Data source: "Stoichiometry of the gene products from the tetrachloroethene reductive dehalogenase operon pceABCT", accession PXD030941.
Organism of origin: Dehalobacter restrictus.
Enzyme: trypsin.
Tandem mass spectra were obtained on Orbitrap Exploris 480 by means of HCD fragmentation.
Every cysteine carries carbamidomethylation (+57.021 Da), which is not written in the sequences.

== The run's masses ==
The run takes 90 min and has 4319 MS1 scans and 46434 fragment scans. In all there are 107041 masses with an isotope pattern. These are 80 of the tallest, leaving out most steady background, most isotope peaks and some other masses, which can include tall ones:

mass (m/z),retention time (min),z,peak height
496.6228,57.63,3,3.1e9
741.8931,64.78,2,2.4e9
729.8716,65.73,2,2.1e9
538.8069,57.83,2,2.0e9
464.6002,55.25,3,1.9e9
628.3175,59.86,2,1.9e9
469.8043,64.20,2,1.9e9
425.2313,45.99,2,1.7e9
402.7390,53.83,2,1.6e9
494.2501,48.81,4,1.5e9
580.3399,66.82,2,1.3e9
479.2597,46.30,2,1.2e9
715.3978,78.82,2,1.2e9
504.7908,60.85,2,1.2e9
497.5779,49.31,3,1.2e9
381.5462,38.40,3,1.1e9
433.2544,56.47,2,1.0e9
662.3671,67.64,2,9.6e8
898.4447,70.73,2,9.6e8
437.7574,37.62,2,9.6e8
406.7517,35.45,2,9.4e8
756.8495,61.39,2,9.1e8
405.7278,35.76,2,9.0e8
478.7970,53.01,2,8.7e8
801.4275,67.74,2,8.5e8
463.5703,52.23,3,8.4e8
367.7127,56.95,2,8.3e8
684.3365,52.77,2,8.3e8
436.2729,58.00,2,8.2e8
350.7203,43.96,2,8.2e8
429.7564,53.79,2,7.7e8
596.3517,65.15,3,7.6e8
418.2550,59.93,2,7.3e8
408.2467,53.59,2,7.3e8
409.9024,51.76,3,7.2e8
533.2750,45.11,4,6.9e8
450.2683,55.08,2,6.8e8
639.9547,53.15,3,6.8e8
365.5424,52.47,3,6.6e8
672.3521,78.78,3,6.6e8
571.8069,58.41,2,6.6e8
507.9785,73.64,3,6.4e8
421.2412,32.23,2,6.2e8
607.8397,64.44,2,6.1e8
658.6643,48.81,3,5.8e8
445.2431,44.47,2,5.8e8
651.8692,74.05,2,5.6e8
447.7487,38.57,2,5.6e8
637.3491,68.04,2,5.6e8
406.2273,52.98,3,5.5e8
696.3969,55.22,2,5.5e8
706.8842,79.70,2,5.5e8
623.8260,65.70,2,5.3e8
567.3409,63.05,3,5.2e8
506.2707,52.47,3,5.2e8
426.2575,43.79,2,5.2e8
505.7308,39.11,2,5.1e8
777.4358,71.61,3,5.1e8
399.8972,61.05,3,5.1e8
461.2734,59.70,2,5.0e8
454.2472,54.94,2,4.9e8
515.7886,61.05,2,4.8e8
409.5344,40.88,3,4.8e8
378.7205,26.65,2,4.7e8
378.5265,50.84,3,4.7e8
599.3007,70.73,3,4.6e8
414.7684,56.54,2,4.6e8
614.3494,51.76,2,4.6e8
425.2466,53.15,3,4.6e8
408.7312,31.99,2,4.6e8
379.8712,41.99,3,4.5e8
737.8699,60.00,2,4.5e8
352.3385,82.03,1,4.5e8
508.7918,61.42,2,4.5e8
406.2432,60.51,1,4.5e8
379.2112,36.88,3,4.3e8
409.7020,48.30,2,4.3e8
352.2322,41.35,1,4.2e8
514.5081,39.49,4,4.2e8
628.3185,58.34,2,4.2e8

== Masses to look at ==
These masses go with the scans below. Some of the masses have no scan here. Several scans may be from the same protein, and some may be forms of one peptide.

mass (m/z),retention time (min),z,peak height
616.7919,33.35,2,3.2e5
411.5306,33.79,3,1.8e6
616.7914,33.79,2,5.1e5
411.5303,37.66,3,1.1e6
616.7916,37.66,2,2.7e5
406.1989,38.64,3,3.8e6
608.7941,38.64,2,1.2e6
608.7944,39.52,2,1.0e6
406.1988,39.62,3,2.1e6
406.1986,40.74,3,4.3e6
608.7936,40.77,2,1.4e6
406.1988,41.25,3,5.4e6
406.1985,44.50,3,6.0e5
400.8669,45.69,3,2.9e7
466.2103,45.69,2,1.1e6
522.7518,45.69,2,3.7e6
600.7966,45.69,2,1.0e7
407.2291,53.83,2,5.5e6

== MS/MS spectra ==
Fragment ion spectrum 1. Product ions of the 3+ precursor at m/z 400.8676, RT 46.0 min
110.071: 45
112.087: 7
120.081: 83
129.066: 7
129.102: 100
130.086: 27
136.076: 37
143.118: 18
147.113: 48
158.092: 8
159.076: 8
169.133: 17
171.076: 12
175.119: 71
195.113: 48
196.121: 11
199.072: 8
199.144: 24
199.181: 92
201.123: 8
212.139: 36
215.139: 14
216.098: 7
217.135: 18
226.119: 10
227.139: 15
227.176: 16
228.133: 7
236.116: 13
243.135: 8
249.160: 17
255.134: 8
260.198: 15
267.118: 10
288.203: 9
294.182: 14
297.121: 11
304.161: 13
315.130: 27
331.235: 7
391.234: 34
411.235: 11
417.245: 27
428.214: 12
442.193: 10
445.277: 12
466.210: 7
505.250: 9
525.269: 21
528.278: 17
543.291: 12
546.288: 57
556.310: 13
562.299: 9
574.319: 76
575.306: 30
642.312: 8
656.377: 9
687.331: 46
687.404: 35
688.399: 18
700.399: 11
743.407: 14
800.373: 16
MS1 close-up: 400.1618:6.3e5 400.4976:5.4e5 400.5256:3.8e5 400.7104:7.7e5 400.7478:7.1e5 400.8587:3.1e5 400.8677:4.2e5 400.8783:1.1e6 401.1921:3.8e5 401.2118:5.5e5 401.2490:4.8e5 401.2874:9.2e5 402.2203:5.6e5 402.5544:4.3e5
Potential peptides:
1. GVIMGMHNVDK - probable
Fragment matches:
110.071: 45 "immonium H"
112.087: 7 "unassigned"
120.081: 83 "unassigned"
129.066: 7 "unassigned"
129.102: 100 "a2"
130.086: 27 "y1-NH3"
136.076: 37 "unassigned"
143.118: 18 "unassigned"
147.113: 48 "y1"
158.092: 8 "unassigned"
159.076: 8 "unassigned"
169.133: 17 "unassigned"
171.076: 12 "unassigned"
175.119: 71 "unassigned"
195.113: 48 "unassigned"
196.121: 11 "unassigned"
199.072: 8 "unassigned"
199.144: 24 "unassigned"
199.181: 92 "unassigned"
201.123: 8 "unassigned"
212.139: 36 "unassigned"
215.139: 14 "unassigned"
216.098: 7 "unassigned"
217.135: 18 "unassigned"
226.119: 10 "unassigned"
227.139: 15 "unassigned"
227.176: 16 "unassigned"
228.133: 7 "unassigned"
236.116: 13 "unassigned"
243.135: 8 "unassigned"
249.160: 17 "unassigned"
255.134: 8 "unassigned"
260.198: 15 "unassigned"
267.118: 10 "unassigned"
288.203: 9 "unassigned"
294.182: 14 "unassigned"
297.121: 11 "unassigned"
304.161: 13 "unassigned"
315.130: 27 "unassigned"
331.235: 7 "unassigned"
391.234: 34 "unassigned"
411.235: 11 "unassigned"
417.245: 27 "unassigned"
428.214: 12 "unassigned"
442.193: 10 "unassigned"
445.277: 12 "unassigned"
466.210: 7 "y8 2+"
505.250: 9 "unassigned"
525.269: 21 "unassigned"
528.278: 17 "unassigned"
543.291: 12 "unassigned"
546.288: 57 "unassigned"
556.310: 13 "unassigned"
562.299: 9 "unassigned"
574.319: 76 "unassigned"
575.306: 30 "unassigned"
642.312: 8 "unassigned"
656.377: 9 "unassigned"
687.331: 46 "unassigned"
687.404: 35 "unassigned"
688.399: 18 "unassigned"
700.399: 11 "unassigned"
743.407: 14 "unassigned"
800.373: 16 "y7"

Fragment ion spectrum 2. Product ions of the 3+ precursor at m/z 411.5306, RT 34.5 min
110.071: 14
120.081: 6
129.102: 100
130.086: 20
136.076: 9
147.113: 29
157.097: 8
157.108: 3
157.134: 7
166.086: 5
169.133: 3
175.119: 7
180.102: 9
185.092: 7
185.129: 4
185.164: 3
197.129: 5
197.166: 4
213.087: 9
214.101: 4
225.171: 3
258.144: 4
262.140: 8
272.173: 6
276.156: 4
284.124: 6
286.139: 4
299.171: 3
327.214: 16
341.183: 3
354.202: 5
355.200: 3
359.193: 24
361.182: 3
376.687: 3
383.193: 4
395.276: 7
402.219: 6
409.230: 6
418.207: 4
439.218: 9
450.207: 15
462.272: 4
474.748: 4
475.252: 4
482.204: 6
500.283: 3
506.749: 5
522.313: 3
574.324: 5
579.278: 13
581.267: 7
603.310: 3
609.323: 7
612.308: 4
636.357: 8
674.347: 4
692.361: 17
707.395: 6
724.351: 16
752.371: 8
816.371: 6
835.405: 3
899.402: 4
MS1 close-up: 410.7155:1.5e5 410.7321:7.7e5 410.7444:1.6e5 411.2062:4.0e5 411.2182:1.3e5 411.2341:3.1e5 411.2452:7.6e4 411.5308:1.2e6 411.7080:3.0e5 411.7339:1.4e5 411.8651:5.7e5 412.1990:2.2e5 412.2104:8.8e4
Potential peptides:
1. GVIM[Oxidation]GM[Oxidation]HNVDK - secure
Fragment matches:
110.071: 14 "immonium H"
120.081: 6 "unassigned"
129.102: 100 "a2"
130.086: 20 "y1-NH3"
136.076: 9 "unassigned"
147.113: 29 "y1"
157.097: 8 "b2"
157.108: 3 "unassigned"
157.134: 7 "unassigned"
166.086: 5 "unassigned"
169.133: 3 "unassigned"
175.119: 7 "unassigned"
180.102: 9 "unassigned"
185.092: 7 "unassigned"
185.129: 4 "unassigned"
185.164: 3 "unassigned"
197.129: 5 "unassigned"
197.166: 4 "unassigned"
213.087: 9 "unassigned"
214.101: 4 "unassigned"
225.171: 3 "unassigned"
258.144: 4 "unassigned"
262.140: 8 "y2"
272.173: 6 "unassigned"
276.156: 4 "unassigned"
284.124: 6 "unassigned"
286.139: 4 "unassigned"
299.171: 3 "unassigned"
327.214: 16 "unassigned"
341.183: 3 "unassigned"
354.202: 5 "unassigned"
355.200: 3 "unassigned"
359.193: 24 "unassigned"
361.182: 3 "unassigned"
376.687: 3 "unassigned"
383.193: 4 "unassigned"
395.276: 7 "unassigned"
402.219: 6 "unassigned"
409.230: 6 "unassigned"
418.207: 4 "unassigned"
439.218: 9 "unassigned"
450.207: 15 "y8-CH4SO 2+"
462.272: 4 "unassigned"
474.748: 4 "unassigned"
475.252: 4 "y4"
482.204: 6 "y8 2+"
500.283: 3 "unassigned"
506.749: 5 "unassigned"
522.313: 3 "unassigned"
574.324: 5 "unassigned"
579.278: 13 "y10-H2O 2+"
581.267: 7 "unassigned"
603.310: 3 "unassigned"
609.323: 7 "unassigned"
612.308: 4 "y5"
636.357: 8 "unassigned"
674.347: 4 "unassigned"
692.361: 17 "unassigned"
707.395: 6 "unassigned"
724.351: 16 "unassigned"
752.371: 8 "y7-CH4SO"
816.371: 6 "y7"
835.405: 3 "unassigned"
899.402: 4 "y8-CH4SO"
Looks chimeric with: KLGYPDK (2+, m/z 410.73): y3 359.193, b4 462.272, b6 674.347, y6 692.361

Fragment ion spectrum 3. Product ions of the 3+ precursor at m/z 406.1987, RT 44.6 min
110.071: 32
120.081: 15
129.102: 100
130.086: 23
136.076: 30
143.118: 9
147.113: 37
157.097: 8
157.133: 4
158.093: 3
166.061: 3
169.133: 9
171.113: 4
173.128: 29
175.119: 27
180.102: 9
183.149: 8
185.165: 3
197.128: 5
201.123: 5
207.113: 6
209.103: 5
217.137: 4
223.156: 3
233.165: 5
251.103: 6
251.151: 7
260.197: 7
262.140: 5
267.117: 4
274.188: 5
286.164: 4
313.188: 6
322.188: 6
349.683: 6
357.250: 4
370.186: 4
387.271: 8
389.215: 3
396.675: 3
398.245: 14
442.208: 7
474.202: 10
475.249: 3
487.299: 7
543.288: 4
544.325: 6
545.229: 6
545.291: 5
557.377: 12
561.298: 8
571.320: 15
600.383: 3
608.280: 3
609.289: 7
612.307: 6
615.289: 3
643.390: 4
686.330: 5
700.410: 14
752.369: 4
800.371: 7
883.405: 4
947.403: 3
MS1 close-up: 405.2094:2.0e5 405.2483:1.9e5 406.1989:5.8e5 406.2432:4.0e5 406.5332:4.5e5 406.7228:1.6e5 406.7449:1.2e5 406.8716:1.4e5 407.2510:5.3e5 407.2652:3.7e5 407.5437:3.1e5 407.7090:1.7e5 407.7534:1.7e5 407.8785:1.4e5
Compared with scan 2, the neutral mass is about 16.00 Da lighter. Shared peaks include scan 2's b2, y1, y2, y4 and y5. Shifted by that mass, divided by the ion's charge: that scan's y7 to 800.371, y8 2+ to 474.202.
Potential peptides:
1. GVIM[Oxidation]GMHNVDK - probable
Fragment matches:
110.071: 32 "immonium H"
120.081: 15 "unassigned"
129.102: 100 "a2"
130.086: 23 "y1-NH3"
136.076: 30 "unassigned"
143.118: 9 "unassigned"
147.113: 37 "y1"
157.097: 8 "b2"
157.133: 4 "unassigned"
158.093: 3 "unassigned"
166.061: 3 "unassigned"
169.133: 9 "unassigned"
171.113: 4 "unassigned"
173.128: 29 "unassigned"
175.119: 27 "unassigned"
180.102: 9 "unassigned"
183.149: 8 "unassigned"
185.165: 3 "unassigned"
197.128: 5 "unassigned"
201.123: 5 "unassigned"
207.113: 6 "unassigned"
209.103: 5 "unassigned"
217.137: 4 "unassigned"
223.156: 3 "unassigned"
233.165: 5 "unassigned"
251.103: 6 "unassigned"
251.151: 7 "unassigned"
260.197: 7 "unassigned"
262.140: 5 "y2"
267.117: 4 "unassigned"
274.188: 5 "unassigned"
286.164: 4 "unassigned"
313.188: 6 "unassigned"
322.188: 6 "unassigned"
349.683: 6 "unassigned"
357.250: 4 "unassigned"
370.186: 4 "unassigned"
387.271: 8 "unassigned"
389.215: 3 "unassigned"
396.675: 3 "unassigned"
398.245: 14 "unassigned"
442.208: 7 "y8-CH4SO 2+"
474.202: 10 "y8 2+"
475.249: 3 "y4"
487.299: 7 "unassigned"
543.288: 4 "unassigned"
544.325: 6 "unassigned"
545.229: 6 "unassigned"
545.291: 5 "unassigned"
557.377: 12 "unassigned"
561.298: 8 "unassigned"
571.320: 15 "unassigned"
600.383: 3 "unassigned"
608.280: 3 "unassigned"
609.289: 7 "unassigned"
612.307: 6 "y5"
615.289: 3 "unassigned"
643.390: 4 "unassigned"
686.330: 5 "unassigned"
700.410: 14 "unassigned"
752.369: 4 "unassigned"
800.371: 7 "y7"
883.405: 4 "y8-CH4SO"
947.403: 3 "y8"

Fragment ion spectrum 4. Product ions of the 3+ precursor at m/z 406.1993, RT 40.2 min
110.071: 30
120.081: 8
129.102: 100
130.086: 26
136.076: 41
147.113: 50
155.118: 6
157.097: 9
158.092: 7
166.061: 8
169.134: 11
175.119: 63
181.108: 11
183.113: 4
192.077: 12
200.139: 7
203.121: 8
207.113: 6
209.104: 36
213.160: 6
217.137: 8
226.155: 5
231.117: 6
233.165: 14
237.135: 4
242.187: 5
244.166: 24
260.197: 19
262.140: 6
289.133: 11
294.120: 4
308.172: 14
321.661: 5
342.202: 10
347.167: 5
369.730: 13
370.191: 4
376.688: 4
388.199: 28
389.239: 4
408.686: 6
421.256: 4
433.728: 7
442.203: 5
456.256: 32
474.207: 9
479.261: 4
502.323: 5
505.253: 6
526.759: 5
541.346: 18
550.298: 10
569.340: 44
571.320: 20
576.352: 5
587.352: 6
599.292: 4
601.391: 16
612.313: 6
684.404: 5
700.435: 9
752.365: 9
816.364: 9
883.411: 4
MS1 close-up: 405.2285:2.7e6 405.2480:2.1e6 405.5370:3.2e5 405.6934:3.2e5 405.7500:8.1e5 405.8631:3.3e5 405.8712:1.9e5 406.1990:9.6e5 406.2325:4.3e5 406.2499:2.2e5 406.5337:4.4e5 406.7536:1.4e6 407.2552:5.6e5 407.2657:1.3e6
The same precursor as scan 3, but 4 min earlier. A modification may sit on another residue here, which would move the fragments between the two sites. Shared peaks include that scan's b2, y1, y2, y5 and y8 2+.
Potential peptides:
1. GVIMGM[Oxidation]HNVDK - secure
Fragment matches:
110.071: 30 "immonium H"
120.081: 8 "unassigned"
129.102: 100 "a2"
130.086: 26 "y1-NH3"
136.076: 41 "unassigned"
147.113: 50 "y1"
155.118: 6 "unassigned"
157.097: 9 "b2"
158.092: 7 "unassigned"
166.061: 8 "unassigned"
169.134: 11 "unassigned"
175.119: 63 "unassigned"
181.108: 11 "y3 2+"
183.113: 4 "unassigned"
192.077: 12 "unassigned"
200.139: 7 "unassigned"
203.121: 8 "unassigned"
207.113: 6 "unassigned"
209.104: 36 "unassigned"
213.160: 6 "unassigned"
217.137: 8 "unassigned"
226.155: 5 "unassigned"
231.117: 6 "unassigned"
233.165: 14 "unassigned"
237.135: 4 "unassigned"
242.187: 5 "a3"
244.166: 24 "unassigned"
260.197: 19 "unassigned"
262.140: 6 "y2"
289.133: 11 "unassigned"
294.120: 4 "unassigned"
308.172: 14 "unassigned"
321.661: 5 "unassigned"
342.202: 10 "unassigned"
347.167: 5 "unassigned"
369.730: 13 "unassigned"
370.191: 4 "unassigned"
376.688: 4 "y7-CH4SO 2+"
388.199: 28 "unassigned"
389.239: 4 "unassigned"
408.686: 6 "y7 2+"
421.256: 4 "unassigned"
433.728: 7 "unassigned"
442.203: 5 "unassigned"
456.256: 32 "unassigned"
474.207: 9 "y8 2+"
479.261: 4 "unassigned"
502.323: 5 "unassigned"
505.253: 6 "unassigned"
526.759: 5 "unassigned"
541.346: 18 "unassigned"
550.298: 10 "unassigned"
569.340: 44 "unassigned"
571.320: 20 "unassigned"
576.352: 5 "unassigned"
587.352: 6 "unassigned"
599.292: 4 "unassigned"
601.391: 16 "unassigned"
612.313: 6 "y5"
684.404: 5 "unassigned"
700.435: 9 "unassigned"
752.365: 9 "y7-CH4SO"
816.364: 9 "y7"
883.411: 4 "y8-CH4SO"

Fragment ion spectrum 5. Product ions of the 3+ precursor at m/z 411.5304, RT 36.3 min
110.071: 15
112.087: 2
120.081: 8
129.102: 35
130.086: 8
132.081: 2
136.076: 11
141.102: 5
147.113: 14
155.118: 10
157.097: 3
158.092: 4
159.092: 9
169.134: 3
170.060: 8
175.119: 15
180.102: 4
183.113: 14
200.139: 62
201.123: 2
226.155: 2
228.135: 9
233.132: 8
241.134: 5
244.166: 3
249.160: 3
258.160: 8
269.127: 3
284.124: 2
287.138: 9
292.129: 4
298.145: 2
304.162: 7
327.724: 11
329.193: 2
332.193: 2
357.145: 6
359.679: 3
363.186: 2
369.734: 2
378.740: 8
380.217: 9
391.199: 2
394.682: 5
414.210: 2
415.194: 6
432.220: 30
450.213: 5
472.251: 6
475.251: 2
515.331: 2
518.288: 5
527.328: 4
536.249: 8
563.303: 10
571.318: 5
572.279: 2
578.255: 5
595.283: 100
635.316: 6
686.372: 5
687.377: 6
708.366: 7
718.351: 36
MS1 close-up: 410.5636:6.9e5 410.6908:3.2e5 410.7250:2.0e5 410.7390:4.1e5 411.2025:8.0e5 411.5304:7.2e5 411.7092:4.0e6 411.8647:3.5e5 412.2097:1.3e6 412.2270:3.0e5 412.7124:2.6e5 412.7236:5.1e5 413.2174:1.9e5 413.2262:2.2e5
The same precursor as scan 2, but 2 min later. Shared peaks include scan 2's b2, y1 and y4.
Potential peptides:
1. GVIM[Oxidation]GM[Oxidation]HNVDK - probable
Fragment matches:
110.071: 15 "immonium H"
112.087: 2 "unassigned"
120.081: 8 "unassigned"
129.102: 35 "a2"
130.086: 8 "y1-NH3"
132.081: 2 "unassigned"
136.076: 11 "unassigned"
141.102: 5 "unassigned"
147.113: 14 "y1"
155.118: 10 "unassigned"
157.097: 3 "b2"
158.092: 4 "unassigned"
159.092: 9 "unassigned"
169.134: 3 "unassigned"
170.060: 8 "unassigned"
175.119: 15 "unassigned"
180.102: 4 "unassigned"
183.113: 14 "unassigned"
200.139: 62 "unassigned"
201.123: 2 "unassigned"
226.155: 2 "unassigned"
228.135: 9 "unassigned"
233.132: 8 "unassigned"
241.134: 5 "unassigned"
244.166: 3 "unassigned"
249.160: 3 "unassigned"
258.160: 8 "unassigned"
269.127: 3 "unassigned"
284.124: 2 "unassigned"
287.138: 9 "unassigned"
292.129: 4 "unassigned"
298.145: 2 "y5-NH3 2+"
304.162: 7 "unassigned"
327.724: 11 "unassigned"
329.193: 2 "unassigned"
332.193: 2 "unassigned"
357.145: 6 "unassigned"
359.679: 3 "unassigned"
363.186: 2 "unassigned"
369.734: 2 "unassigned"
378.740: 8 "unassigned"
380.217: 9 "unassigned"
391.199: 2 "unassigned"
394.682: 5 "unassigned"
414.210: 2 "unassigned"
415.194: 6 "unassigned"
432.220: 30 "unassigned"
450.213: 5 "unassigned"
472.251: 6 "unassigned"
475.251: 2 "y4"
515.331: 2 "unassigned"
518.288: 5 "unassigned"
527.328: 4 "unassigned"
536.249: 8 "unassigned"
563.303: 10 "unassigned"
571.318: 5 "unassigned"
572.279: 2 "unassigned"
578.255: 5 "unassigned"
595.283: 100 "y5-NH3"
635.316: 6 "unassigned"
686.372: 5 "unassigned"
687.377: 6 "unassigned"
708.366: 7 "unassigned"
718.351: 36 "unassigned"

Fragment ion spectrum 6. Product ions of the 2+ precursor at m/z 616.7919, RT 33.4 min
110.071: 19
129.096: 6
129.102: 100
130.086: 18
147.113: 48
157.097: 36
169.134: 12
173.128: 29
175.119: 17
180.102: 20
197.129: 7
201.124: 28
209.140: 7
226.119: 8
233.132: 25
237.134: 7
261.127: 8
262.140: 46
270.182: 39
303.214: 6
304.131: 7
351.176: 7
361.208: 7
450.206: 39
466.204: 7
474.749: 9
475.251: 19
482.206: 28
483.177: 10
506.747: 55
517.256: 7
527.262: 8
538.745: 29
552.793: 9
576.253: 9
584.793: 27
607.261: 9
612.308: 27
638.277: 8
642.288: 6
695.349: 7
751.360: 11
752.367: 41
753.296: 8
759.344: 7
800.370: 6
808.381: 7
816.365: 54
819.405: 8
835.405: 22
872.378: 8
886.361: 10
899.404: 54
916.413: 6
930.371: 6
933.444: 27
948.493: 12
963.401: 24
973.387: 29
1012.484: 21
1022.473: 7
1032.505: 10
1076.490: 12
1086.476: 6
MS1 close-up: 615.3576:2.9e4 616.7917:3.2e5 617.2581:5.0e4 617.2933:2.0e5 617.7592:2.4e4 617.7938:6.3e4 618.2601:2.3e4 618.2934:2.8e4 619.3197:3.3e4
The same neutral mass as scan 5, at another charge, but 3 min earlier. Recurring here: scan 5's b2, y1 and y4.
Potential peptides:
1. GVIM[Oxidation]GM[Oxidation]HNVDK - secure
Fragment matches:
110.071: 19 "immonium H"
129.096: 6 "unassigned"
129.102: 100 "a2"
130.086: 18 "y1-NH3"
147.113: 48 "y1"
157.097: 36 "b2"
169.134: 12 "unassigned"
173.128: 29 "unassigned"
175.119: 17 "unassigned"
180.102: 20 "unassigned"
197.129: 7 "unassigned"
201.124: 28 "unassigned"
209.140: 7 "unassigned"
226.119: 8 "unassigned"
233.132: 25 "IM[Oxidation]-CO internal"
237.134: 7 "unassigned"
261.127: 8 "IM[Oxidation] internal"
262.140: 46 "y2"
270.182: 39 "b3"
303.214: 6 "unassigned"
304.131: 7 "unassigned"
351.176: 7 "HNV internal"
361.208: 7 "y3"
450.206: 39 "y8-CH4SO 2+"
466.204: 7 "HNVD internal"
474.749: 9 "unassigned"
475.251: 19 "y4"
482.206: 28 "y8 2+"
483.177: 10 "unassigned"
506.747: 55 "y9-CH4SO 2+"
517.256: 7 "unassigned"
527.262: 8 "unassigned"
538.745: 29 "y9 2+"
552.793: 9 "unassigned"
576.253: 9 "unassigned"
584.793: 27 "parent-CH4SO 2+"
607.261: 9 "unassigned"
612.308: 27 "y5"
638.277: 8 "unassigned"
642.288: 6 "unassigned"
695.349: 7 "y6-CH4SO"
751.360: 11 "unassigned"
752.367: 41 "y7-CH4SO"
753.296: 8 "unassigned"
759.344: 7 "y6"
800.370: 6 "unassigned"
808.381: 7 "b8-CH4SO"
816.365: 54 "y7"
819.405: 8 "unassigned"
835.405: 22 "unassigned"
872.378: 8 "b8"
886.361: 10 "unassigned"
899.404: 54 "y8-CH4SO"
916.413: 6 "unassigned"
930.371: 6 "unassigned"
933.444: 27 "unassigned"
948.493: 12 "unassigned"
963.401: 24 "y8"
973.387: 29 "unassigned"
1012.484: 21 "y9-CH4SO"
1022.473: 7 "b10-CH4SO"
1032.505: 10 "unassigned"
1076.490: 12 "y9"
1086.476: 6 "b10"

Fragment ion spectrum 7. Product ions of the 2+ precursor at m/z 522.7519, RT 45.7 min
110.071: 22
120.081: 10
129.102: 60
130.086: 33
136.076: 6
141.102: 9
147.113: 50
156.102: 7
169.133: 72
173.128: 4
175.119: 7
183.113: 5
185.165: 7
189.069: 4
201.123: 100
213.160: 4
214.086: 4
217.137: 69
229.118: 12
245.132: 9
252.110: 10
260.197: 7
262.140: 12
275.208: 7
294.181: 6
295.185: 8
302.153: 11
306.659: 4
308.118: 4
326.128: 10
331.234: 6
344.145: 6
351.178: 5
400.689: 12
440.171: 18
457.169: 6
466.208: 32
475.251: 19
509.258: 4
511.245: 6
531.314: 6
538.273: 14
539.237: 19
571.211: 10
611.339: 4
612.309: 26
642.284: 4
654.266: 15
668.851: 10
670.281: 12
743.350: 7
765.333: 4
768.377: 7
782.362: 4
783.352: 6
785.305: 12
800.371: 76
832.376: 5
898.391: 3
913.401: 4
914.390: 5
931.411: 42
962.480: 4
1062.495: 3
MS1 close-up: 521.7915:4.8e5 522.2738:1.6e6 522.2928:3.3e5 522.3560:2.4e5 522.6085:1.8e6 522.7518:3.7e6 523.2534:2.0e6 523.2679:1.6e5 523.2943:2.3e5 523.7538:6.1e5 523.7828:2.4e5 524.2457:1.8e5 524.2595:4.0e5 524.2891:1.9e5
Against scan 1, this peptide measures about 156.09 Da lighter. The two peak together, so the shorter may have broken off the longer in the ion source. Recurring here: that scan's y1, y7 and y8 2+.
Potential peptides:
1. IMGMHNVDK - secure
Fragment matches:
110.071: 22 "immonium H"
120.081: 10 "unassigned"
129.102: 60 "y1-H2O"
130.086: 33 "y1-NH3"
136.076: 6 "unassigned"
141.102: 9 "unassigned"
147.113: 50 "y1"
156.102: 7 "unassigned"
169.133: 72 "unassigned"
173.128: 4 "unassigned"
175.119: 7 "unassigned"
183.113: 5 "unassigned"
185.165: 7 "unassigned"
189.069: 4 "MG internal"
201.123: 100 "unassigned"
213.160: 4 "unassigned"
214.086: 4 "unassigned"
217.137: 69 "a2"
229.118: 12 "unassigned"
245.132: 9 "b2"
252.110: 10 "HN internal"
260.197: 7 "unassigned"
262.140: 12 "y2"
275.208: 7 "unassigned"
294.181: 6 "unassigned"
295.185: 8 "unassigned"
302.153: 11 "b3"
306.659: 4 "y5 2+"
308.118: 4 "unassigned"
326.128: 10 "GMH internal"
331.234: 6 "unassigned"
344.145: 6 "unassigned"
351.178: 5 "HNV internal"
400.689: 12 "y7 2+"
440.171: 18 "GMHN internal"
457.169: 6 "MGMH internal"
466.208: 32 "y8 2+"
475.251: 19 "y4"
509.258: 4 "unassigned"
511.245: 6 "unassigned"
531.314: 6 "unassigned"
538.273: 14 "unassigned"
539.237: 19 "unassigned"
571.211: 10 "unassigned"
611.339: 4 "unassigned"
612.309: 26 "y5"
642.284: 4 "unassigned"
654.266: 15 "unassigned"
668.851: 10 "unassigned"
670.281: 12 "unassigned"
743.350: 7 "y6"
765.333: 4 "unassigned"
768.377: 7 "unassigned"
782.362: 4 "y7-H2O"
783.352: 6 "unassigned"
785.305: 12 "unassigned"
800.371: 76 "y7"
832.376: 5 "unassigned"
898.391: 3 "b8"
913.401: 4 "y8-H2O"
914.390: 5 "y8-NH3"
931.411: 42 "y8"
962.480: 4 "unassigned"
1062.495: 3 "unassigned"

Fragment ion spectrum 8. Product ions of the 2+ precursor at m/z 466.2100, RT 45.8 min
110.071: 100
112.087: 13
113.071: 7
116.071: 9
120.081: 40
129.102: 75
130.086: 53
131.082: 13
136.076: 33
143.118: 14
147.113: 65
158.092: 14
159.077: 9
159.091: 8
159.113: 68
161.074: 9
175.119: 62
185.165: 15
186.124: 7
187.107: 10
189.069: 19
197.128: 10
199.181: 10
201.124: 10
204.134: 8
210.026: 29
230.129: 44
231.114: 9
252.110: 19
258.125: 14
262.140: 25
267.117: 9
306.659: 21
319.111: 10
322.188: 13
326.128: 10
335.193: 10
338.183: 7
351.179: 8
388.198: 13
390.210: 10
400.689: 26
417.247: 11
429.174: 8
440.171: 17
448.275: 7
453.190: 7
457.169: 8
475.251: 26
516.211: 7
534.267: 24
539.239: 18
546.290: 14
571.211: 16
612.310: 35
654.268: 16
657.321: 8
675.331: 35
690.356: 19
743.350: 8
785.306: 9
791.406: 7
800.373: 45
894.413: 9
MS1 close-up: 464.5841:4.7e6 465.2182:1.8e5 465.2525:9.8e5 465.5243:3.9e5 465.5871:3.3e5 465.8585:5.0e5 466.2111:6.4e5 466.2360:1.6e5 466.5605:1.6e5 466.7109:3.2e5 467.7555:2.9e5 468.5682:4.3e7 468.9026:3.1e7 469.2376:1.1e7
Compared with scan 7, this peptide measures about 113.08 Da lighter. The two peak together, so the shorter may have broken off the longer in the ion source. Recurring here: scan 7's y1, y2, y4, y5, y5 2+, y6, y7 and y7 2+. Moved by the same mass: that scan's b3 to 189.069 (b2 here), b8 to 785.306 (b7 here).
Potential peptides:
1. MGMHNVDK - secure
Fragment matches:
110.071: 100 "immonium H"
112.087: 13 "unassigned"
113.071: 7 "unassigned"
116.071: 9 "unassigned"
120.081: 40 "unassigned"
129.102: 75 "y1-H2O"
130.086: 53 "y1-NH3"
131.082: 13 "unassigned"
136.076: 33 "unassigned"
143.118: 14 "unassigned"
147.113: 65 "y1"
158.092: 14 "unassigned"
159.077: 9 "unassigned"
159.091: 8 "unassigned"
159.113: 68 "unassigned"
161.074: 9 "a2"
175.119: 62 "unassigned"
185.165: 15 "unassigned"
186.124: 7 "unassigned"
187.107: 10 "unassigned"
189.069: 19 "b2"
197.128: 10 "unassigned"
199.181: 10 "unassigned"
201.124: 10 "unassigned"
204.134: 8 "unassigned"
210.026: 29 "unassigned"
230.129: 44 "unassigned"
231.114: 9 "unassigned"
252.110: 19 "unassigned"
258.125: 14 "unassigned"
262.140: 25 "y2"
267.117: 9 "unassigned"
306.659: 21 "y5 2+"
319.111: 10 "unassigned"
322.188: 13 "unassigned"
326.128: 10 "GMH internal"
335.193: 10 "unassigned"
338.183: 7 "unassigned"
351.179: 8 "HNV internal"
388.198: 13 "unassigned"
390.210: 10 "unassigned"
400.689: 26 "y7 2+"
417.247: 11 "unassigned"
429.174: 8 "a4"
440.171: 17 "GMHN internal"
448.275: 7 "unassigned"
453.190: 7 "unassigned"
457.169: 8 "b4"
475.251: 26 "y4"
516.211: 7 "unassigned"
534.267: 24 "unassigned"
539.239: 18 "unassigned"
546.290: 14 "unassigned"
571.211: 16 "b5"
612.310: 35 "y5"
654.268: 16 "unassigned"
657.321: 8 "unassigned"
675.331: 35 "unassigned"
690.356: 19 "unassigned"
743.350: 8 "y6"
785.306: 9 "b7"
791.406: 7 "unassigned"
800.373: 45 "y7"
894.413: 9 "unassigned"

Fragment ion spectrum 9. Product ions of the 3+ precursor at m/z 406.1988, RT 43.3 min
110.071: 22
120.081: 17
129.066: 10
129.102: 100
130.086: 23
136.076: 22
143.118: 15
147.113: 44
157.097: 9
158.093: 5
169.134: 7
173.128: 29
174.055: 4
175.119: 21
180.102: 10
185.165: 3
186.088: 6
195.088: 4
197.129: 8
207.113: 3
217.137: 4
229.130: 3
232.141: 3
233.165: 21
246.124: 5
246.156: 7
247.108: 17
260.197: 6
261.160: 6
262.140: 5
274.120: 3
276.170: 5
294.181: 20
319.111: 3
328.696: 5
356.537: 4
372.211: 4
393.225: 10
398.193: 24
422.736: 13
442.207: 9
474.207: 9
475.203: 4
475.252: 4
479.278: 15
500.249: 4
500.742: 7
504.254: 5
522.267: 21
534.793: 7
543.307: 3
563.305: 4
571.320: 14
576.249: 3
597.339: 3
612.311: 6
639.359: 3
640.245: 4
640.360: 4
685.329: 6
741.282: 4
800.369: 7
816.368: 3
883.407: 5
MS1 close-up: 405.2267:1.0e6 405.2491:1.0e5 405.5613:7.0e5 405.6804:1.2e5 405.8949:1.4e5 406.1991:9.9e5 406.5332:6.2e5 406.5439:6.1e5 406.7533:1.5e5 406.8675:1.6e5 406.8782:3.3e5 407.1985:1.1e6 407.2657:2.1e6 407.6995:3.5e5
Same precursor as scan 3. Recurring here: scan 3's b2, y1, y2, y4, y5, y7 and y8 2+.
Potential peptides:
1. GVIM[Oxidation]GMHNVDK - favoured
2. GVIMGM[Oxidation]HNVDK - outside chance
The peaks do not settle the modification site.
Fragment matches (top candidate):
110.071: 22 "immonium H"
120.081: 17 "unassigned"
129.066: 10 "unassigned"
129.102: 100 "a2"
130.086: 23 "y1-NH3"
136.076: 22 "unassigned"
143.118: 15 "unassigned"
147.113: 44 "y1"
157.097: 9 "b2"
158.093: 5 "unassigned"
169.134: 7 "unassigned"
173.128: 29 "unassigned"
174.055: 4 "unassigned"
175.119: 21 "unassigned"
180.102: 10 "unassigned"
185.165: 3 "unassigned"
186.088: 6 "unassigned"
195.088: 4 "unassigned"
197.129: 8 "unassigned"
207.113: 3 "unassigned"
217.137: 4 "unassigned"
229.130: 3 "unassigned"
232.141: 3 "unassigned"
233.165: 21 "unassigned"
246.124: 5 "unassigned"
246.156: 7 "unassigned"
247.108: 17 "unassigned"
260.197: 6 "unassigned"
261.160: 6 "unassigned"
262.140: 5 "y2"
274.120: 3 "unassigned"
276.170: 5 "unassigned"
294.181: 20 "unassigned"
319.111: 3 "unassigned"
328.696: 5 "unassigned"
356.537: 4 "unassigned"
372.211: 4 "unassigned"
393.225: 10 "unassigned"
398.193: 24 "unassigned"
422.736: 13 "unassigned"
442.207: 9 "y8-CH4SO 2+"
474.207: 9 "y8 2+"
475.203: 4 "unassigned"
475.252: 4 "y4"
479.278: 15 "unassigned"
500.249: 4 "unassigned"
500.742: 7 "unassigned"
504.254: 5 "unassigned"
522.267: 21 "unassigned"
534.793: 7 "unassigned"
543.307: 3 "unassigned"
563.305: 4 "unassigned"
571.320: 14 "unassigned"
576.249: 3 "unassigned"
597.339: 3 "unassigned"
612.311: 6 "y5"
639.359: 3 "unassigned"
640.245: 4 "unassigned"
640.360: 4 "unassigned"
685.329: 6 "unassigned"
741.282: 4 "unassigned"
800.369: 7 "y7"
816.368: 3 "unassigned"
883.407: 5 "y8-CH4SO"

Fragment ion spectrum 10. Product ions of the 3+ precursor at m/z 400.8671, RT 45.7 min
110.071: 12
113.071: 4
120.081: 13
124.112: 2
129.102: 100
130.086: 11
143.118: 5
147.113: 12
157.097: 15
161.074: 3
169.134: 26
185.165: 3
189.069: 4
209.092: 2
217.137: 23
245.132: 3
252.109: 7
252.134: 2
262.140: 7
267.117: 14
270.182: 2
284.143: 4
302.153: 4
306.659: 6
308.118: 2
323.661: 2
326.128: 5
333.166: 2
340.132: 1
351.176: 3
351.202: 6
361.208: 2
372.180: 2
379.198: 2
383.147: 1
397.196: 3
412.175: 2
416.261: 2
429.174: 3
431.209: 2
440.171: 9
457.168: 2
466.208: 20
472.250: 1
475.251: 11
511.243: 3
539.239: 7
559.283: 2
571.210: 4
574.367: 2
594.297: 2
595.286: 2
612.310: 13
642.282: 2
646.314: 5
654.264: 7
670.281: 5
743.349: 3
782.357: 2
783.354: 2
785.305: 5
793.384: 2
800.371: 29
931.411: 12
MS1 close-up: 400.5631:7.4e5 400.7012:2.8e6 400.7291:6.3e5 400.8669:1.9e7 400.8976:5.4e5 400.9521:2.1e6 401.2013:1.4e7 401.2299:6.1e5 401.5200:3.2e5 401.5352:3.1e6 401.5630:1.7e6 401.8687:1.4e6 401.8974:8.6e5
The same precursor as scan 1 and at about the same time. Recurring here: scan 1's y1, y7 and y8 2+.
Potential peptides:
1. GVIMGMHNVDK - secure
Fragment matches:
110.071: 12 "immonium H"
113.071: 4 "unassigned"
120.081: 13 "unassigned"
124.112: 2 "unassigned"
129.102: 100 "a2"
130.086: 11 "y1-NH3"
143.118: 5 "unassigned"
147.113: 12 "y1"
157.097: 15 "b2"
161.074: 3 "MG-CO internal"
169.134: 26 "unassigned"
185.165: 3 "unassigned"
189.069: 4 "MG internal"
209.092: 2 "unassigned"
217.137: 23 "IM-CO internal"
245.132: 3 "IM internal"
252.109: 7 "HN internal"
252.134: 2 "unassigned"
262.140: 7 "y2"
267.117: 14 "unassigned"
270.182: 2 "b3"
284.143: 4 "unassigned"
302.153: 4 "IMG internal"
306.659: 6 "y5 2+"
308.118: 2 "unassigned"
323.661: 2 "unassigned"
326.128: 5 "GMH internal"
333.166: 2 "unassigned"
340.132: 1 "unassigned"
351.176: 3 "HNV internal"
351.202: 6 "unassigned"
361.208: 2 "y3"
372.180: 2 "y6 2+"
379.198: 2 "unassigned"
383.147: 1 "MHN internal"
397.196: 3 "unassigned"
412.175: 2 "unassigned"
416.261: 2 "unassigned"
429.174: 3 "unassigned"
431.209: 2 "unassigned"
440.171: 9 "GMHN internal"
457.168: 2 "MGMH internal"
466.208: 20 "y8 2+"
472.250: 1 "unassigned"
475.251: 11 "y4"
511.243: 3 "unassigned"
539.239: 7 "unassigned"
559.283: 2 "unassigned"
571.210: 4 "unassigned"
574.367: 2 "unassigned"
594.297: 2 "y5-H2O"
595.286: 2 "y5-NH3"
612.310: 13 "y5"
642.282: 2 "unassigned"
646.314: 5 "unassigned"
654.264: 7 "unassigned"
670.281: 5 "unassigned"
743.349: 3 "y6"
782.357: 2 "y7-H2O"
783.354: 2 "unassigned"
785.305: 5 "unassigned"
793.384: 2 "unassigned"
800.371: 29 "y7"
931.411: 12 "y8"

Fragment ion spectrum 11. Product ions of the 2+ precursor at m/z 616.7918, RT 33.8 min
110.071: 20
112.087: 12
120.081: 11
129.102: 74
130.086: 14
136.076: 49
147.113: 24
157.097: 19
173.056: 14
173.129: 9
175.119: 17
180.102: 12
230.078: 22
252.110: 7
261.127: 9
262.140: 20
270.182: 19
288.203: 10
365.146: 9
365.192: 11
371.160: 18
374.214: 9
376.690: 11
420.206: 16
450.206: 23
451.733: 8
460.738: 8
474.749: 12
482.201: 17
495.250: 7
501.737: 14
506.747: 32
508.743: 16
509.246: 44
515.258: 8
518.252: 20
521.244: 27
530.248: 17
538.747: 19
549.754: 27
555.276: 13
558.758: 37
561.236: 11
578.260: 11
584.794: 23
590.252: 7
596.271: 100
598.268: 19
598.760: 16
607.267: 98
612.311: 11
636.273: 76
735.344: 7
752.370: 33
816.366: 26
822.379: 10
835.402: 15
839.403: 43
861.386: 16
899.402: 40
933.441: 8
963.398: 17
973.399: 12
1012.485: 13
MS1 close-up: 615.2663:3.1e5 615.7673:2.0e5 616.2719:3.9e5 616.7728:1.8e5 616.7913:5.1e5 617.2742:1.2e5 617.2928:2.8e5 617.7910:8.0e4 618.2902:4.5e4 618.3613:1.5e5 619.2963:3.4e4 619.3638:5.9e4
The same precursor as scan 6 and at about the same time. Shared peaks include that scan's b3, y1, y2, y5, y7, y8, y8 2+ and y9 2+.
Potential peptides:
1. GVIM[Oxidation]GM[Oxidation]HNVDK - secure
Fragment matches:
110.071: 20 "immonium H"
112.087: 12 "unassigned"
120.081: 11 "unassigned"
129.102: 74 "a2"
130.086: 14 "y1-NH3"
136.076: 49 "unassigned"
147.113: 24 "y1"
157.097: 19 "b2"
173.056: 14 "unassigned"
173.129: 9 "unassigned"
175.119: 17 "unassigned"
180.102: 12 "unassigned"
230.078: 22 "unassigned"
252.110: 7 "unassigned"
261.127: 9 "unassigned"
262.140: 20 "y2"
270.182: 19 "b3"
288.203: 10 "unassigned"
365.146: 9 "unassigned"
365.192: 11 "unassigned"
371.160: 18 "unassigned"
374.214: 9 "unassigned"
376.690: 11 "unassigned"
420.206: 16 "unassigned"
450.206: 23 "y8-CH4SO 2+"
451.733: 8 "unassigned"
460.738: 8 "unassigned"
474.749: 12 "unassigned"
482.201: 17 "y8 2+"
495.250: 7 "unassigned"
501.737: 14 "unassigned"
506.747: 32 "y9-CH4SO 2+"
508.743: 16 "unassigned"
509.246: 44 "unassigned"
515.258: 8 "unassigned"
518.252: 20 "unassigned"
521.244: 27 "unassigned"
530.248: 17 "unassigned"
538.747: 19 "y9 2+"
549.754: 27 "unassigned"
555.276: 13 "unassigned"
558.758: 37 "unassigned"
561.236: 11 "unassigned"
578.260: 11 "unassigned"
584.794: 23 "parent-CH4SO 2+"
590.252: 7 "unassigned"
596.271: 100 "unassigned"
598.268: 19 "unassigned"
598.760: 16 "unassigned"
607.267: 98 "unassigned"
612.311: 11 "y5"
636.273: 76 "unassigned"
735.344: 7 "unassigned"
752.370: 33 "y7-CH4SO"
816.366: 26 "y7"
822.379: 10 "unassigned"
835.402: 15 "unassigned"
839.403: 43 "unassigned"
861.386: 16 "unassigned"
899.402: 40 "y8-CH4SO"
933.441: 8 "unassigned"
963.398: 17 "y8"
973.399: 12 "unassigned"
1012.485: 13 "y9-CH4SO"

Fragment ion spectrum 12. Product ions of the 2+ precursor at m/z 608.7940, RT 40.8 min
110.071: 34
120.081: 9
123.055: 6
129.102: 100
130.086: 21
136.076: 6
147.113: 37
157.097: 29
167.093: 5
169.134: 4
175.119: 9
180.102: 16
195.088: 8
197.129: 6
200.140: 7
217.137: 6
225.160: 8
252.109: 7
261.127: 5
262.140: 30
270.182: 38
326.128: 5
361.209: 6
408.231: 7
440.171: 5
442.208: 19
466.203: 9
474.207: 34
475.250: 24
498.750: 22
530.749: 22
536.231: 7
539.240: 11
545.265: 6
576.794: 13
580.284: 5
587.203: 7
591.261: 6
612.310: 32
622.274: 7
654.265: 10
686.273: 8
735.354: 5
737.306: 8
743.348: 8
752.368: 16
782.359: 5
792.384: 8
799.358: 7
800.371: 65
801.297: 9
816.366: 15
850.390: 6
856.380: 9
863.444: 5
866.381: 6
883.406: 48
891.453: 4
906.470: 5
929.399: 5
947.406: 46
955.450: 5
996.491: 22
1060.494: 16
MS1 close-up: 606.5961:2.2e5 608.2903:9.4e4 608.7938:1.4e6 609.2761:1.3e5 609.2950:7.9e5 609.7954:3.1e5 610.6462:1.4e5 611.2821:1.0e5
The same neutral mass as scan 3, in a different charge state, but 4 min earlier. Recurring here: that scan's b2, y1, y2, y4, y5, y7, y8 and y8 2+.
Potential peptides:
1. GVIM[Oxidation]GMHNVDK - probable
Fragment matches:
110.071: 34 "immonium H"
120.081: 9 "unassigned"
123.055: 6 "unassigned"
129.102: 100 "a2"
130.086: 21 "y1-NH3"
136.076: 6 "unassigned"
147.113: 37 "y1"
157.097: 29 "b2"
167.093: 5 "unassigned"
169.134: 4 "unassigned"
175.119: 9 "unassigned"
180.102: 16 "unassigned"
195.088: 8 "unassigned"
197.129: 6 "unassigned"
200.140: 7 "unassigned"
217.137: 6 "unassigned"
225.160: 8 "unassigned"
252.109: 7 "HN internal"
261.127: 5 "IM[Oxidation] internal"
262.140: 30 "y2"
270.182: 38 "b3"
326.128: 5 "GMH internal"
361.209: 6 "y3"
408.231: 7 "unassigned"
440.171: 5 "GMHN internal"
442.208: 19 "y8-CH4SO 2+"
466.203: 9 "HNVD internal"
474.207: 34 "y8 2+"
475.250: 24 "y4"
498.750: 22 "y9-CH4SO 2+"
530.749: 22 "y9 2+"
536.231: 7 "unassigned"
539.240: 11 "unassigned"
545.265: 6 "unassigned"
576.794: 13 "parent-CH4SO 2+"
580.284: 5 "y10 2+"
587.203: 7 "unassigned"
591.261: 6 "unassigned"
612.310: 32 "y5"
622.274: 7 "unassigned"
654.265: 10 "unassigned"
686.273: 8 "unassigned"
735.354: 5 "unassigned"
737.306: 8 "unassigned"
743.348: 8 "y6"
752.368: 16 "unassigned"
782.359: 5 "y7-H2O"
792.384: 8 "b8-CH4SO"
799.358: 7 "unassigned"
800.371: 65 "y7"
801.297: 9 "unassigned"
816.366: 15 "unassigned"
850.390: 6 "unassigned"
856.380: 9 "b8"
863.444: 5 "unassigned"
866.381: 6 "unassigned"
883.406: 48 "y8-CH4SO"
891.453: 4 "b9-CH4SO"
906.470: 5 "unassigned"
929.399: 5 "y8-H2O"
947.406: 46 "y8"
955.450: 5 "b9"
996.491: 22 "y9-CH4SO"
1060.494: 16 "y9"

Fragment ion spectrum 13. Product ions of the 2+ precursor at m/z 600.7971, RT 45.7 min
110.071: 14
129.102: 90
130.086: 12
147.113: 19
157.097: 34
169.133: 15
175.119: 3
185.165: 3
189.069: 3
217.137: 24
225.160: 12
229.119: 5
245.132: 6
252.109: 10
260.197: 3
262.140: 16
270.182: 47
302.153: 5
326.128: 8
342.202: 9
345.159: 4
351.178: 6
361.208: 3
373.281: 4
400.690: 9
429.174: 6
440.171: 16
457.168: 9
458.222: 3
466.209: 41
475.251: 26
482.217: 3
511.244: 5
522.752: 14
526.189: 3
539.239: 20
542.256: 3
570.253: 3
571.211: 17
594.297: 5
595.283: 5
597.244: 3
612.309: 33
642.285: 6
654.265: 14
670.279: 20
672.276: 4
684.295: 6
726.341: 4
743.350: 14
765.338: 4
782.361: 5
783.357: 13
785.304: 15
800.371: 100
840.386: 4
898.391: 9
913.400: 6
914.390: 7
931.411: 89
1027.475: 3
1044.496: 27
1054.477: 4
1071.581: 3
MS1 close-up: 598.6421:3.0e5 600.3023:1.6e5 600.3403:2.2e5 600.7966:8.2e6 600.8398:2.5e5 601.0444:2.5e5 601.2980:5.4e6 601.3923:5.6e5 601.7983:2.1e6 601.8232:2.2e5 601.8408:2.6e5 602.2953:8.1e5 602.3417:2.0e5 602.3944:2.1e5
Same neutral mass as scan 10, in a different charge state and at about the same time. Recurring here: scan 10's y2, y3, y4, y5, y6, y7, y8 and y8 2+.
Potential peptides:
1. GVIMGMHNVDK - secure
Fragment matches:
110.071: 14 "immonium H"
129.102: 90 "a2"
130.086: 12 "y1-NH3"
147.113: 19 "y1"
157.097: 34 "b2"
169.133: 15 "unassigned"
175.119: 3 "unassigned"
185.165: 3 "unassigned"
189.069: 3 "MG internal"
217.137: 24 "IM-CO internal"
225.160: 12 "unassigned"
229.119: 5 "unassigned"
245.132: 6 "IM internal"
252.109: 10 "HN internal"
260.197: 3 "unassigned"
262.140: 16 "y2"
270.182: 47 "b3"
302.153: 5 "IMG internal"
326.128: 8 "GMH internal"
342.202: 9 "unassigned"
345.159: 4 "unassigned"
351.178: 6 "HNV internal"
361.208: 3 "y3"
373.281: 4 "unassigned"
400.690: 9 "y7 2+"
429.174: 6 "unassigned"
440.171: 16 "GMHN internal"
457.168: 9 "MGMH internal"
458.222: 3 "y4-NH3"
466.209: 41 "y8 2+"
475.251: 26 "y4"
482.217: 3 "MHNV internal"
511.244: 5 "unassigned"
522.752: 14 "y9 2+"
526.189: 3 "unassigned"
539.239: 20 "unassigned"
542.256: 3 "unassigned"
570.253: 3 "unassigned"
571.211: 17 "unassigned"
594.297: 5 "y5-H2O"
595.283: 5 "y5-NH3"
597.244: 3 "unassigned"
612.309: 33 "y5"
642.285: 6 "unassigned"
654.265: 14 "unassigned"
670.279: 20 "unassigned"
672.276: 4 "unassigned"
684.295: 6 "unassigned"
726.341: 4 "b7"
743.350: 14 "y6"
765.338: 4 "unassigned"
782.361: 5 "y7-H2O"
783.357: 13 "unassigned"
785.304: 15 "unassigned"
800.371: 100 "y7"
840.386: 4 "b8"
898.391: 9 "unassigned"
913.400: 6 "y8-H2O"
914.390: 7 "y8-NH3"
931.411: 89 "y8"
1027.475: 3 "y9-NH3"
1044.496: 27 "y9"
1054.477: 4 "b10"
1071.581: 3 "unassigned"

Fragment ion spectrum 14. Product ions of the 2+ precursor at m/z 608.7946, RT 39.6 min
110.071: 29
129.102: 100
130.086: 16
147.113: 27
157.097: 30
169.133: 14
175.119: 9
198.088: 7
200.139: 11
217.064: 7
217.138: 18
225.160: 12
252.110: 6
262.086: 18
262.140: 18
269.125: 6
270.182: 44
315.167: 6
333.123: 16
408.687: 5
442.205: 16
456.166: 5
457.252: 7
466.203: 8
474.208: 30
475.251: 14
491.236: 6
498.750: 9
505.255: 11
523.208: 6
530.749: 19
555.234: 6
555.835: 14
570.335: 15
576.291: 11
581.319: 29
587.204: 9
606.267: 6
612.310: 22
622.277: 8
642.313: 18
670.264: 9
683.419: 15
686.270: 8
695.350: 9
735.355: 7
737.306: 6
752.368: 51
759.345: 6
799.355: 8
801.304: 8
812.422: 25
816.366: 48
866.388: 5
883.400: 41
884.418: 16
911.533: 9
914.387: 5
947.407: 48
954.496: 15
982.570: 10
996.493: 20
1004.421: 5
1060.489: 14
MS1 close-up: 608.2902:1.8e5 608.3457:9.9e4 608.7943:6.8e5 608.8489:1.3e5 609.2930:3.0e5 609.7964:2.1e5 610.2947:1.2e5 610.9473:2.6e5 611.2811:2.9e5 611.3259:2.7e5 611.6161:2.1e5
The same neutral mass as scan 3, at another charge, but 5 min earlier. A modification may sit on another residue here, which would move the fragments between the two sites. Recurring here: scan 3's b2, y1, y2, y4, y5, y8 and y8 2+.
Potential peptides:
1. GVIMGM[Oxidation]HNVDK - secure
Fragment matches:
110.071: 29 "immonium H"
129.102: 100 "a2"
130.086: 16 "y1-NH3"
147.113: 27 "y1"
157.097: 30 "b2"
169.133: 14 "unassigned"
175.119: 9 "unassigned"
198.088: 7 "unassigned"
200.139: 11 "unassigned"
217.064: 7 "unassigned"
217.138: 18 "unassigned"
225.160: 12 "unassigned"
252.110: 6 "HN internal"
262.086: 18 "unassigned"
262.140: 18 "y2"
269.125: 6 "unassigned"
270.182: 44 "b3"
315.167: 6 "unassigned"
333.123: 16 "unassigned"
408.687: 5 "y7 2+"
442.205: 16 "y8-CH4SO 2+"
456.166: 5 "GM[Oxidation]HN internal"
457.252: 7 "unassigned"
466.203: 8 "HNVD internal"
474.208: 30 "y8 2+"
475.251: 14 "y4"
491.236: 6 "unassigned"
498.750: 9 "y9-CH4SO 2+"
505.255: 11 "unassigned"
523.208: 6 "unassigned"
530.749: 19 "y9 2+"
555.234: 6 "unassigned"
555.835: 14 "unassigned"
570.335: 15 "unassigned"
576.291: 11 "unassigned"
581.319: 29 "unassigned"
587.204: 9 "unassigned"
606.267: 6 "unassigned"
612.310: 22 "y5"
622.277: 8 "unassigned"
642.313: 18 "unassigned"
670.264: 9 "unassigned"
683.419: 15 "unassigned"
686.270: 8 "unassigned"
695.350: 9 "y6-CH4SO"
735.355: 7 "unassigned"
737.306: 6 "unassigned"
752.368: 51 "y7-CH4SO"
759.345: 6 "y6"
799.355: 8 "unassigned"
801.304: 8 "unassigned"
812.422: 25 "unassigned"
816.366: 48 "y7"
866.388: 5 "unassigned"
883.400: 41 "unassigned"
884.418: 16 "unassigned"
911.533: 9 "unassigned"
914.387: 5 "unassigned"
947.407: 48 "y8"
954.496: 15 "unassigned"
982.570: 10 "unassigned"
996.493: 20 "y9-CH4SO"
1004.421: 5 "unassigned"
1060.489: 14 "y9"

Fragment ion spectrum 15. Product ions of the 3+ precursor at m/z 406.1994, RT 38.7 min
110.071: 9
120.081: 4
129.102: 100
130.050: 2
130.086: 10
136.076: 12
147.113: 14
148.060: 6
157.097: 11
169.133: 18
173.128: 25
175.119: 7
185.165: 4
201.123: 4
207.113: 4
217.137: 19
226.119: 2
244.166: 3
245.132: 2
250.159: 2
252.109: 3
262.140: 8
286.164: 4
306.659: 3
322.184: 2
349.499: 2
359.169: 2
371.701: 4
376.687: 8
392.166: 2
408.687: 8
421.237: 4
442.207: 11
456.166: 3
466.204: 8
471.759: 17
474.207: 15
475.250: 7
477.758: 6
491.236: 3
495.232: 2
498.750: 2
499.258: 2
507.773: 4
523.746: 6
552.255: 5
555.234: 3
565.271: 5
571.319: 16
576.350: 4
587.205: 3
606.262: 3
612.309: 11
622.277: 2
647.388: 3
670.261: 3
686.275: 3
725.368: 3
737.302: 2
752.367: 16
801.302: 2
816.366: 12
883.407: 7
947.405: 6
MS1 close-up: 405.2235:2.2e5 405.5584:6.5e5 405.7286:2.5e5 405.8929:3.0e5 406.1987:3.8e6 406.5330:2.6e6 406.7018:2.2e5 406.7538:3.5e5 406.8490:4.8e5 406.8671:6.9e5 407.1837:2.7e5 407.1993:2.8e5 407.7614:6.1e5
Same precursor as scan 4, but 2 min earlier. Shared peaks include scan 4's b2, y1, y2, y5, y7, y7 2+ and y8 2+.
Potential peptides:
1. GVIMGM[Oxidation]HNVDK - secure
Fragment matches:
110.071: 9 "immonium H"
120.081: 4 "unassigned"
129.102: 100 "a2"
130.050: 2 "unassigned"
130.086: 10 "y1-NH3"
136.076: 12 "unassigned"
147.113: 14 "y1"
148.060: 6 "unassigned"
157.097: 11 "b2"
169.133: 18 "unassigned"
173.128: 25 "unassigned"
175.119: 7 "unassigned"
185.165: 4 "unassigned"
201.123: 4 "unassigned"
207.113: 4 "unassigned"
217.137: 19 "IM-CO internal"
226.119: 2 "unassigned"
244.166: 3 "unassigned"
245.132: 2 "IM internal"
250.159: 2 "unassigned"
252.109: 3 "HN internal"
262.140: 8 "y2"
286.164: 4 "unassigned"
306.659: 3 "y5 2+"
322.184: 2 "unassigned"
349.499: 2 "unassigned"
359.169: 2 "unassigned"
371.701: 4 "unassigned"
376.687: 8 "y7-CH4SO 2+"
392.166: 2 "unassigned"
408.687: 8 "y7 2+"
421.237: 4 "unassigned"
442.207: 11 "y8-CH4SO 2+"
456.166: 3 "GM[Oxidation]HN internal"
466.204: 8 "HNVD internal"
471.759: 17 "unassigned"
474.207: 15 "y8 2+"
475.250: 7 "y4"
477.758: 6 "unassigned"
491.236: 3 "unassigned"
495.232: 2 "unassigned"
498.750: 2 "unassigned"
499.258: 2 "unassigned"
507.773: 4 "unassigned"
523.746: 6 "unassigned"
552.255: 5 "unassigned"
555.234: 3 "unassigned"
565.271: 5 "unassigned"
571.319: 16 "unassigned"
576.350: 4 "unassigned"
587.205: 3 "unassigned"
606.262: 3 "unassigned"
612.309: 11 "y5"
622.277: 2 "unassigned"
647.388: 3 "unassigned"
670.261: 3 "unassigned"
686.275: 3 "unassigned"
725.368: 3 "unassigned"
737.302: 2 "unassigned"
752.367: 16 "y7-CH4SO"
801.302: 2 "unassigned"
816.366: 12 "y7"
883.407: 7 "y8-CH4SO"
947.405: 6 "y8"

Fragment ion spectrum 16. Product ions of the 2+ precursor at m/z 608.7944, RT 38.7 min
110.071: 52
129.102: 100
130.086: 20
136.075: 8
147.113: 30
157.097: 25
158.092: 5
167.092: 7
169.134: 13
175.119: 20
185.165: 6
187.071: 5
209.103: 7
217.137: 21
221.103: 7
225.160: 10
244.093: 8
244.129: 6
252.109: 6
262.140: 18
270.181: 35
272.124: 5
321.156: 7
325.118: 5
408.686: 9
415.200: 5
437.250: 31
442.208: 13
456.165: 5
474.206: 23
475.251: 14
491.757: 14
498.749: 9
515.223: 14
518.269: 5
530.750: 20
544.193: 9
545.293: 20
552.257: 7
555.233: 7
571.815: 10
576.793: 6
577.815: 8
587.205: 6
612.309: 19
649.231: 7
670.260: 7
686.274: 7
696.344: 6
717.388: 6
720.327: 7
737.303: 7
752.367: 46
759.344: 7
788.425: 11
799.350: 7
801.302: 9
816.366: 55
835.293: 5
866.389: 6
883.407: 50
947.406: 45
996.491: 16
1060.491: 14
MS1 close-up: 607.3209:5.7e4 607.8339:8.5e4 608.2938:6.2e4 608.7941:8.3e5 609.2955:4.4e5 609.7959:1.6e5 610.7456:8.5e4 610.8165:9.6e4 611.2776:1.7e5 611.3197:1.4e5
The same neutral mass as scan 3, in a different charge state, but 6 min earlier. A modification may sit on another residue here, which would move the fragments between the two sites. Shared peaks include scan 3's b2, y1, y2, y4, y5, y8 and y8 2+.
Potential peptides:
1. GVIMGM[Oxidation]HNVDK - secure
Fragment matches:
110.071: 52 "immonium H"
129.102: 100 "a2"
130.086: 20 "y1-NH3"
136.075: 8 "unassigned"
147.113: 30 "y1"
157.097: 25 "b2"
158.092: 5 "unassigned"
167.092: 7 "unassigned"
169.134: 13 "unassigned"
175.119: 20 "unassigned"
185.165: 6 "unassigned"
187.071: 5 "unassigned"
209.103: 7 "unassigned"
217.137: 21 "unassigned"
221.103: 7 "unassigned"
225.160: 10 "unassigned"
244.093: 8 "unassigned"
244.129: 6 "y2-H2O"
252.109: 6 "HN internal"
262.140: 18 "y2"
270.181: 35 "b3"
272.124: 5 "unassigned"
321.156: 7 "unassigned"
325.118: 5 "unassigned"
408.686: 9 "y7 2+"
415.200: 5 "unassigned"
437.250: 31 "unassigned"
442.208: 13 "y8-CH4SO 2+"
456.165: 5 "GM[Oxidation]HN internal"
474.206: 23 "y8 2+"
475.251: 14 "y4"
491.757: 14 "unassigned"
498.749: 9 "y9-CH4SO 2+"
515.223: 14 "unassigned"
518.269: 5 "unassigned"
530.750: 20 "y9 2+"
544.193: 9 "unassigned"
545.293: 20 "unassigned"
552.257: 7 "unassigned"
555.233: 7 "unassigned"
571.815: 10 "unassigned"
576.793: 6 "parent-CH4SO 2+"
577.815: 8 "unassigned"
587.205: 6 "unassigned"
612.309: 19 "y5"
649.231: 7 "unassigned"
670.260: 7 "unassigned"
686.274: 7 "unassigned"
696.344: 6 "unassigned"
717.388: 6 "unassigned"
720.327: 7 "unassigned"
737.303: 7 "unassigned"
752.367: 46 "y7-CH4SO"
759.344: 7 "y6"
788.425: 11 "unassigned"
799.350: 7 "unassigned"
801.302: 9 "unassigned"
816.366: 55 "y7"
835.293: 5 "unassigned"
866.389: 6 "unassigned"
883.407: 50 "y8-CH4SO"
947.406: 45 "y8"
996.491: 16 "y9-CH4SO"
1060.491: 14 "y9"

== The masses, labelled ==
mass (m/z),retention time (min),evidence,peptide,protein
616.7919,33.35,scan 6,GVIM[Oxidation]GM[Oxidation]HNVDK,Isocitrate dehydrogenase [NADP] (A0A857DJC6)
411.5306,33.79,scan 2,GVIM[Oxidation]GM[Oxidation]HNVDK,Isocitrate dehydrogenase [NADP] (A0A857DJC6)
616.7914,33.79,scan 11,GVIM[Oxidation]GM[Oxidation]HNVDK,Isocitrate dehydrogenase [NADP] (A0A857DJC6)
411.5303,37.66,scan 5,GVIM[Oxidation]GM[Oxidation]HNVDK,Isocitrate dehydrogenase [NADP] (A0A857DJC6)
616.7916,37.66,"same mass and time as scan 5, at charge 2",GVIM[Oxidation]GM[Oxidation]HNVDK,Isocitrate dehydrogenase [NADP] (A0A857DJC6)
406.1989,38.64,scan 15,GVIMGM[Oxidation]HNVDK,Isocitrate dehydrogenase [NADP] (A0A857DJC6)
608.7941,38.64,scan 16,GVIMGM[Oxidation]HNVDK,Isocitrate dehydrogenase [NADP] (A0A857DJC6)
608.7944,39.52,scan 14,GVIMGM[Oxidation]HNVDK,Isocitrate dehydrogenase [NADP] (A0A857DJC6)
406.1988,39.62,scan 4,GVIMGM[Oxidation]HNVDK,Isocitrate dehydrogenase [NADP] (A0A857DJC6)
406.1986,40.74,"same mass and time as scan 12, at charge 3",GVIM[Oxidation]GMHNVDK,Isocitrate dehydrogenase [NADP] (A0A857DJC6)
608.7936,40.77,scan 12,GVIM[Oxidation]GMHNVDK,Isocitrate dehydrogenase [NADP] (A0A857DJC6)
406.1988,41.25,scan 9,GVIM[Oxidation]GMHNVDK (site uncertain),Isocitrate dehydrogenase [NADP] (A0A857DJC6)
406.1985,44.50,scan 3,GVIM[Oxidation]GMHNVDK,Isocitrate dehydrogenase [NADP] (A0A857DJC6)
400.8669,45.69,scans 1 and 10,GVIMGMHNVDK,Isocitrate dehydrogenase [NADP] (A0A857DJC6)
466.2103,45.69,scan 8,MGMHNVDK,Isocitrate dehydrogenase [NADP] (A0A857DJC6)
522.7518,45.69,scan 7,IMGMHNVDK,Isocitrate dehydrogenase [NADP] (A0A857DJC6)
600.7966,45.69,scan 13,GVIMGMHNVDK,Isocitrate dehydrogenase [NADP] (A0A857DJC6)
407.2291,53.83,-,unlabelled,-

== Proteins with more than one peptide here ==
- Scans 1, 2, 3, 4, 5, 6, 7, 8, 9, 10, 11, 12, 13, 14, 15 and 16: 3 peptides of Isocitrate dehydrogenase [NADP] (GQ588_09790, A0A857DJC6). These scans cover residues 175-185 of its 403 residues.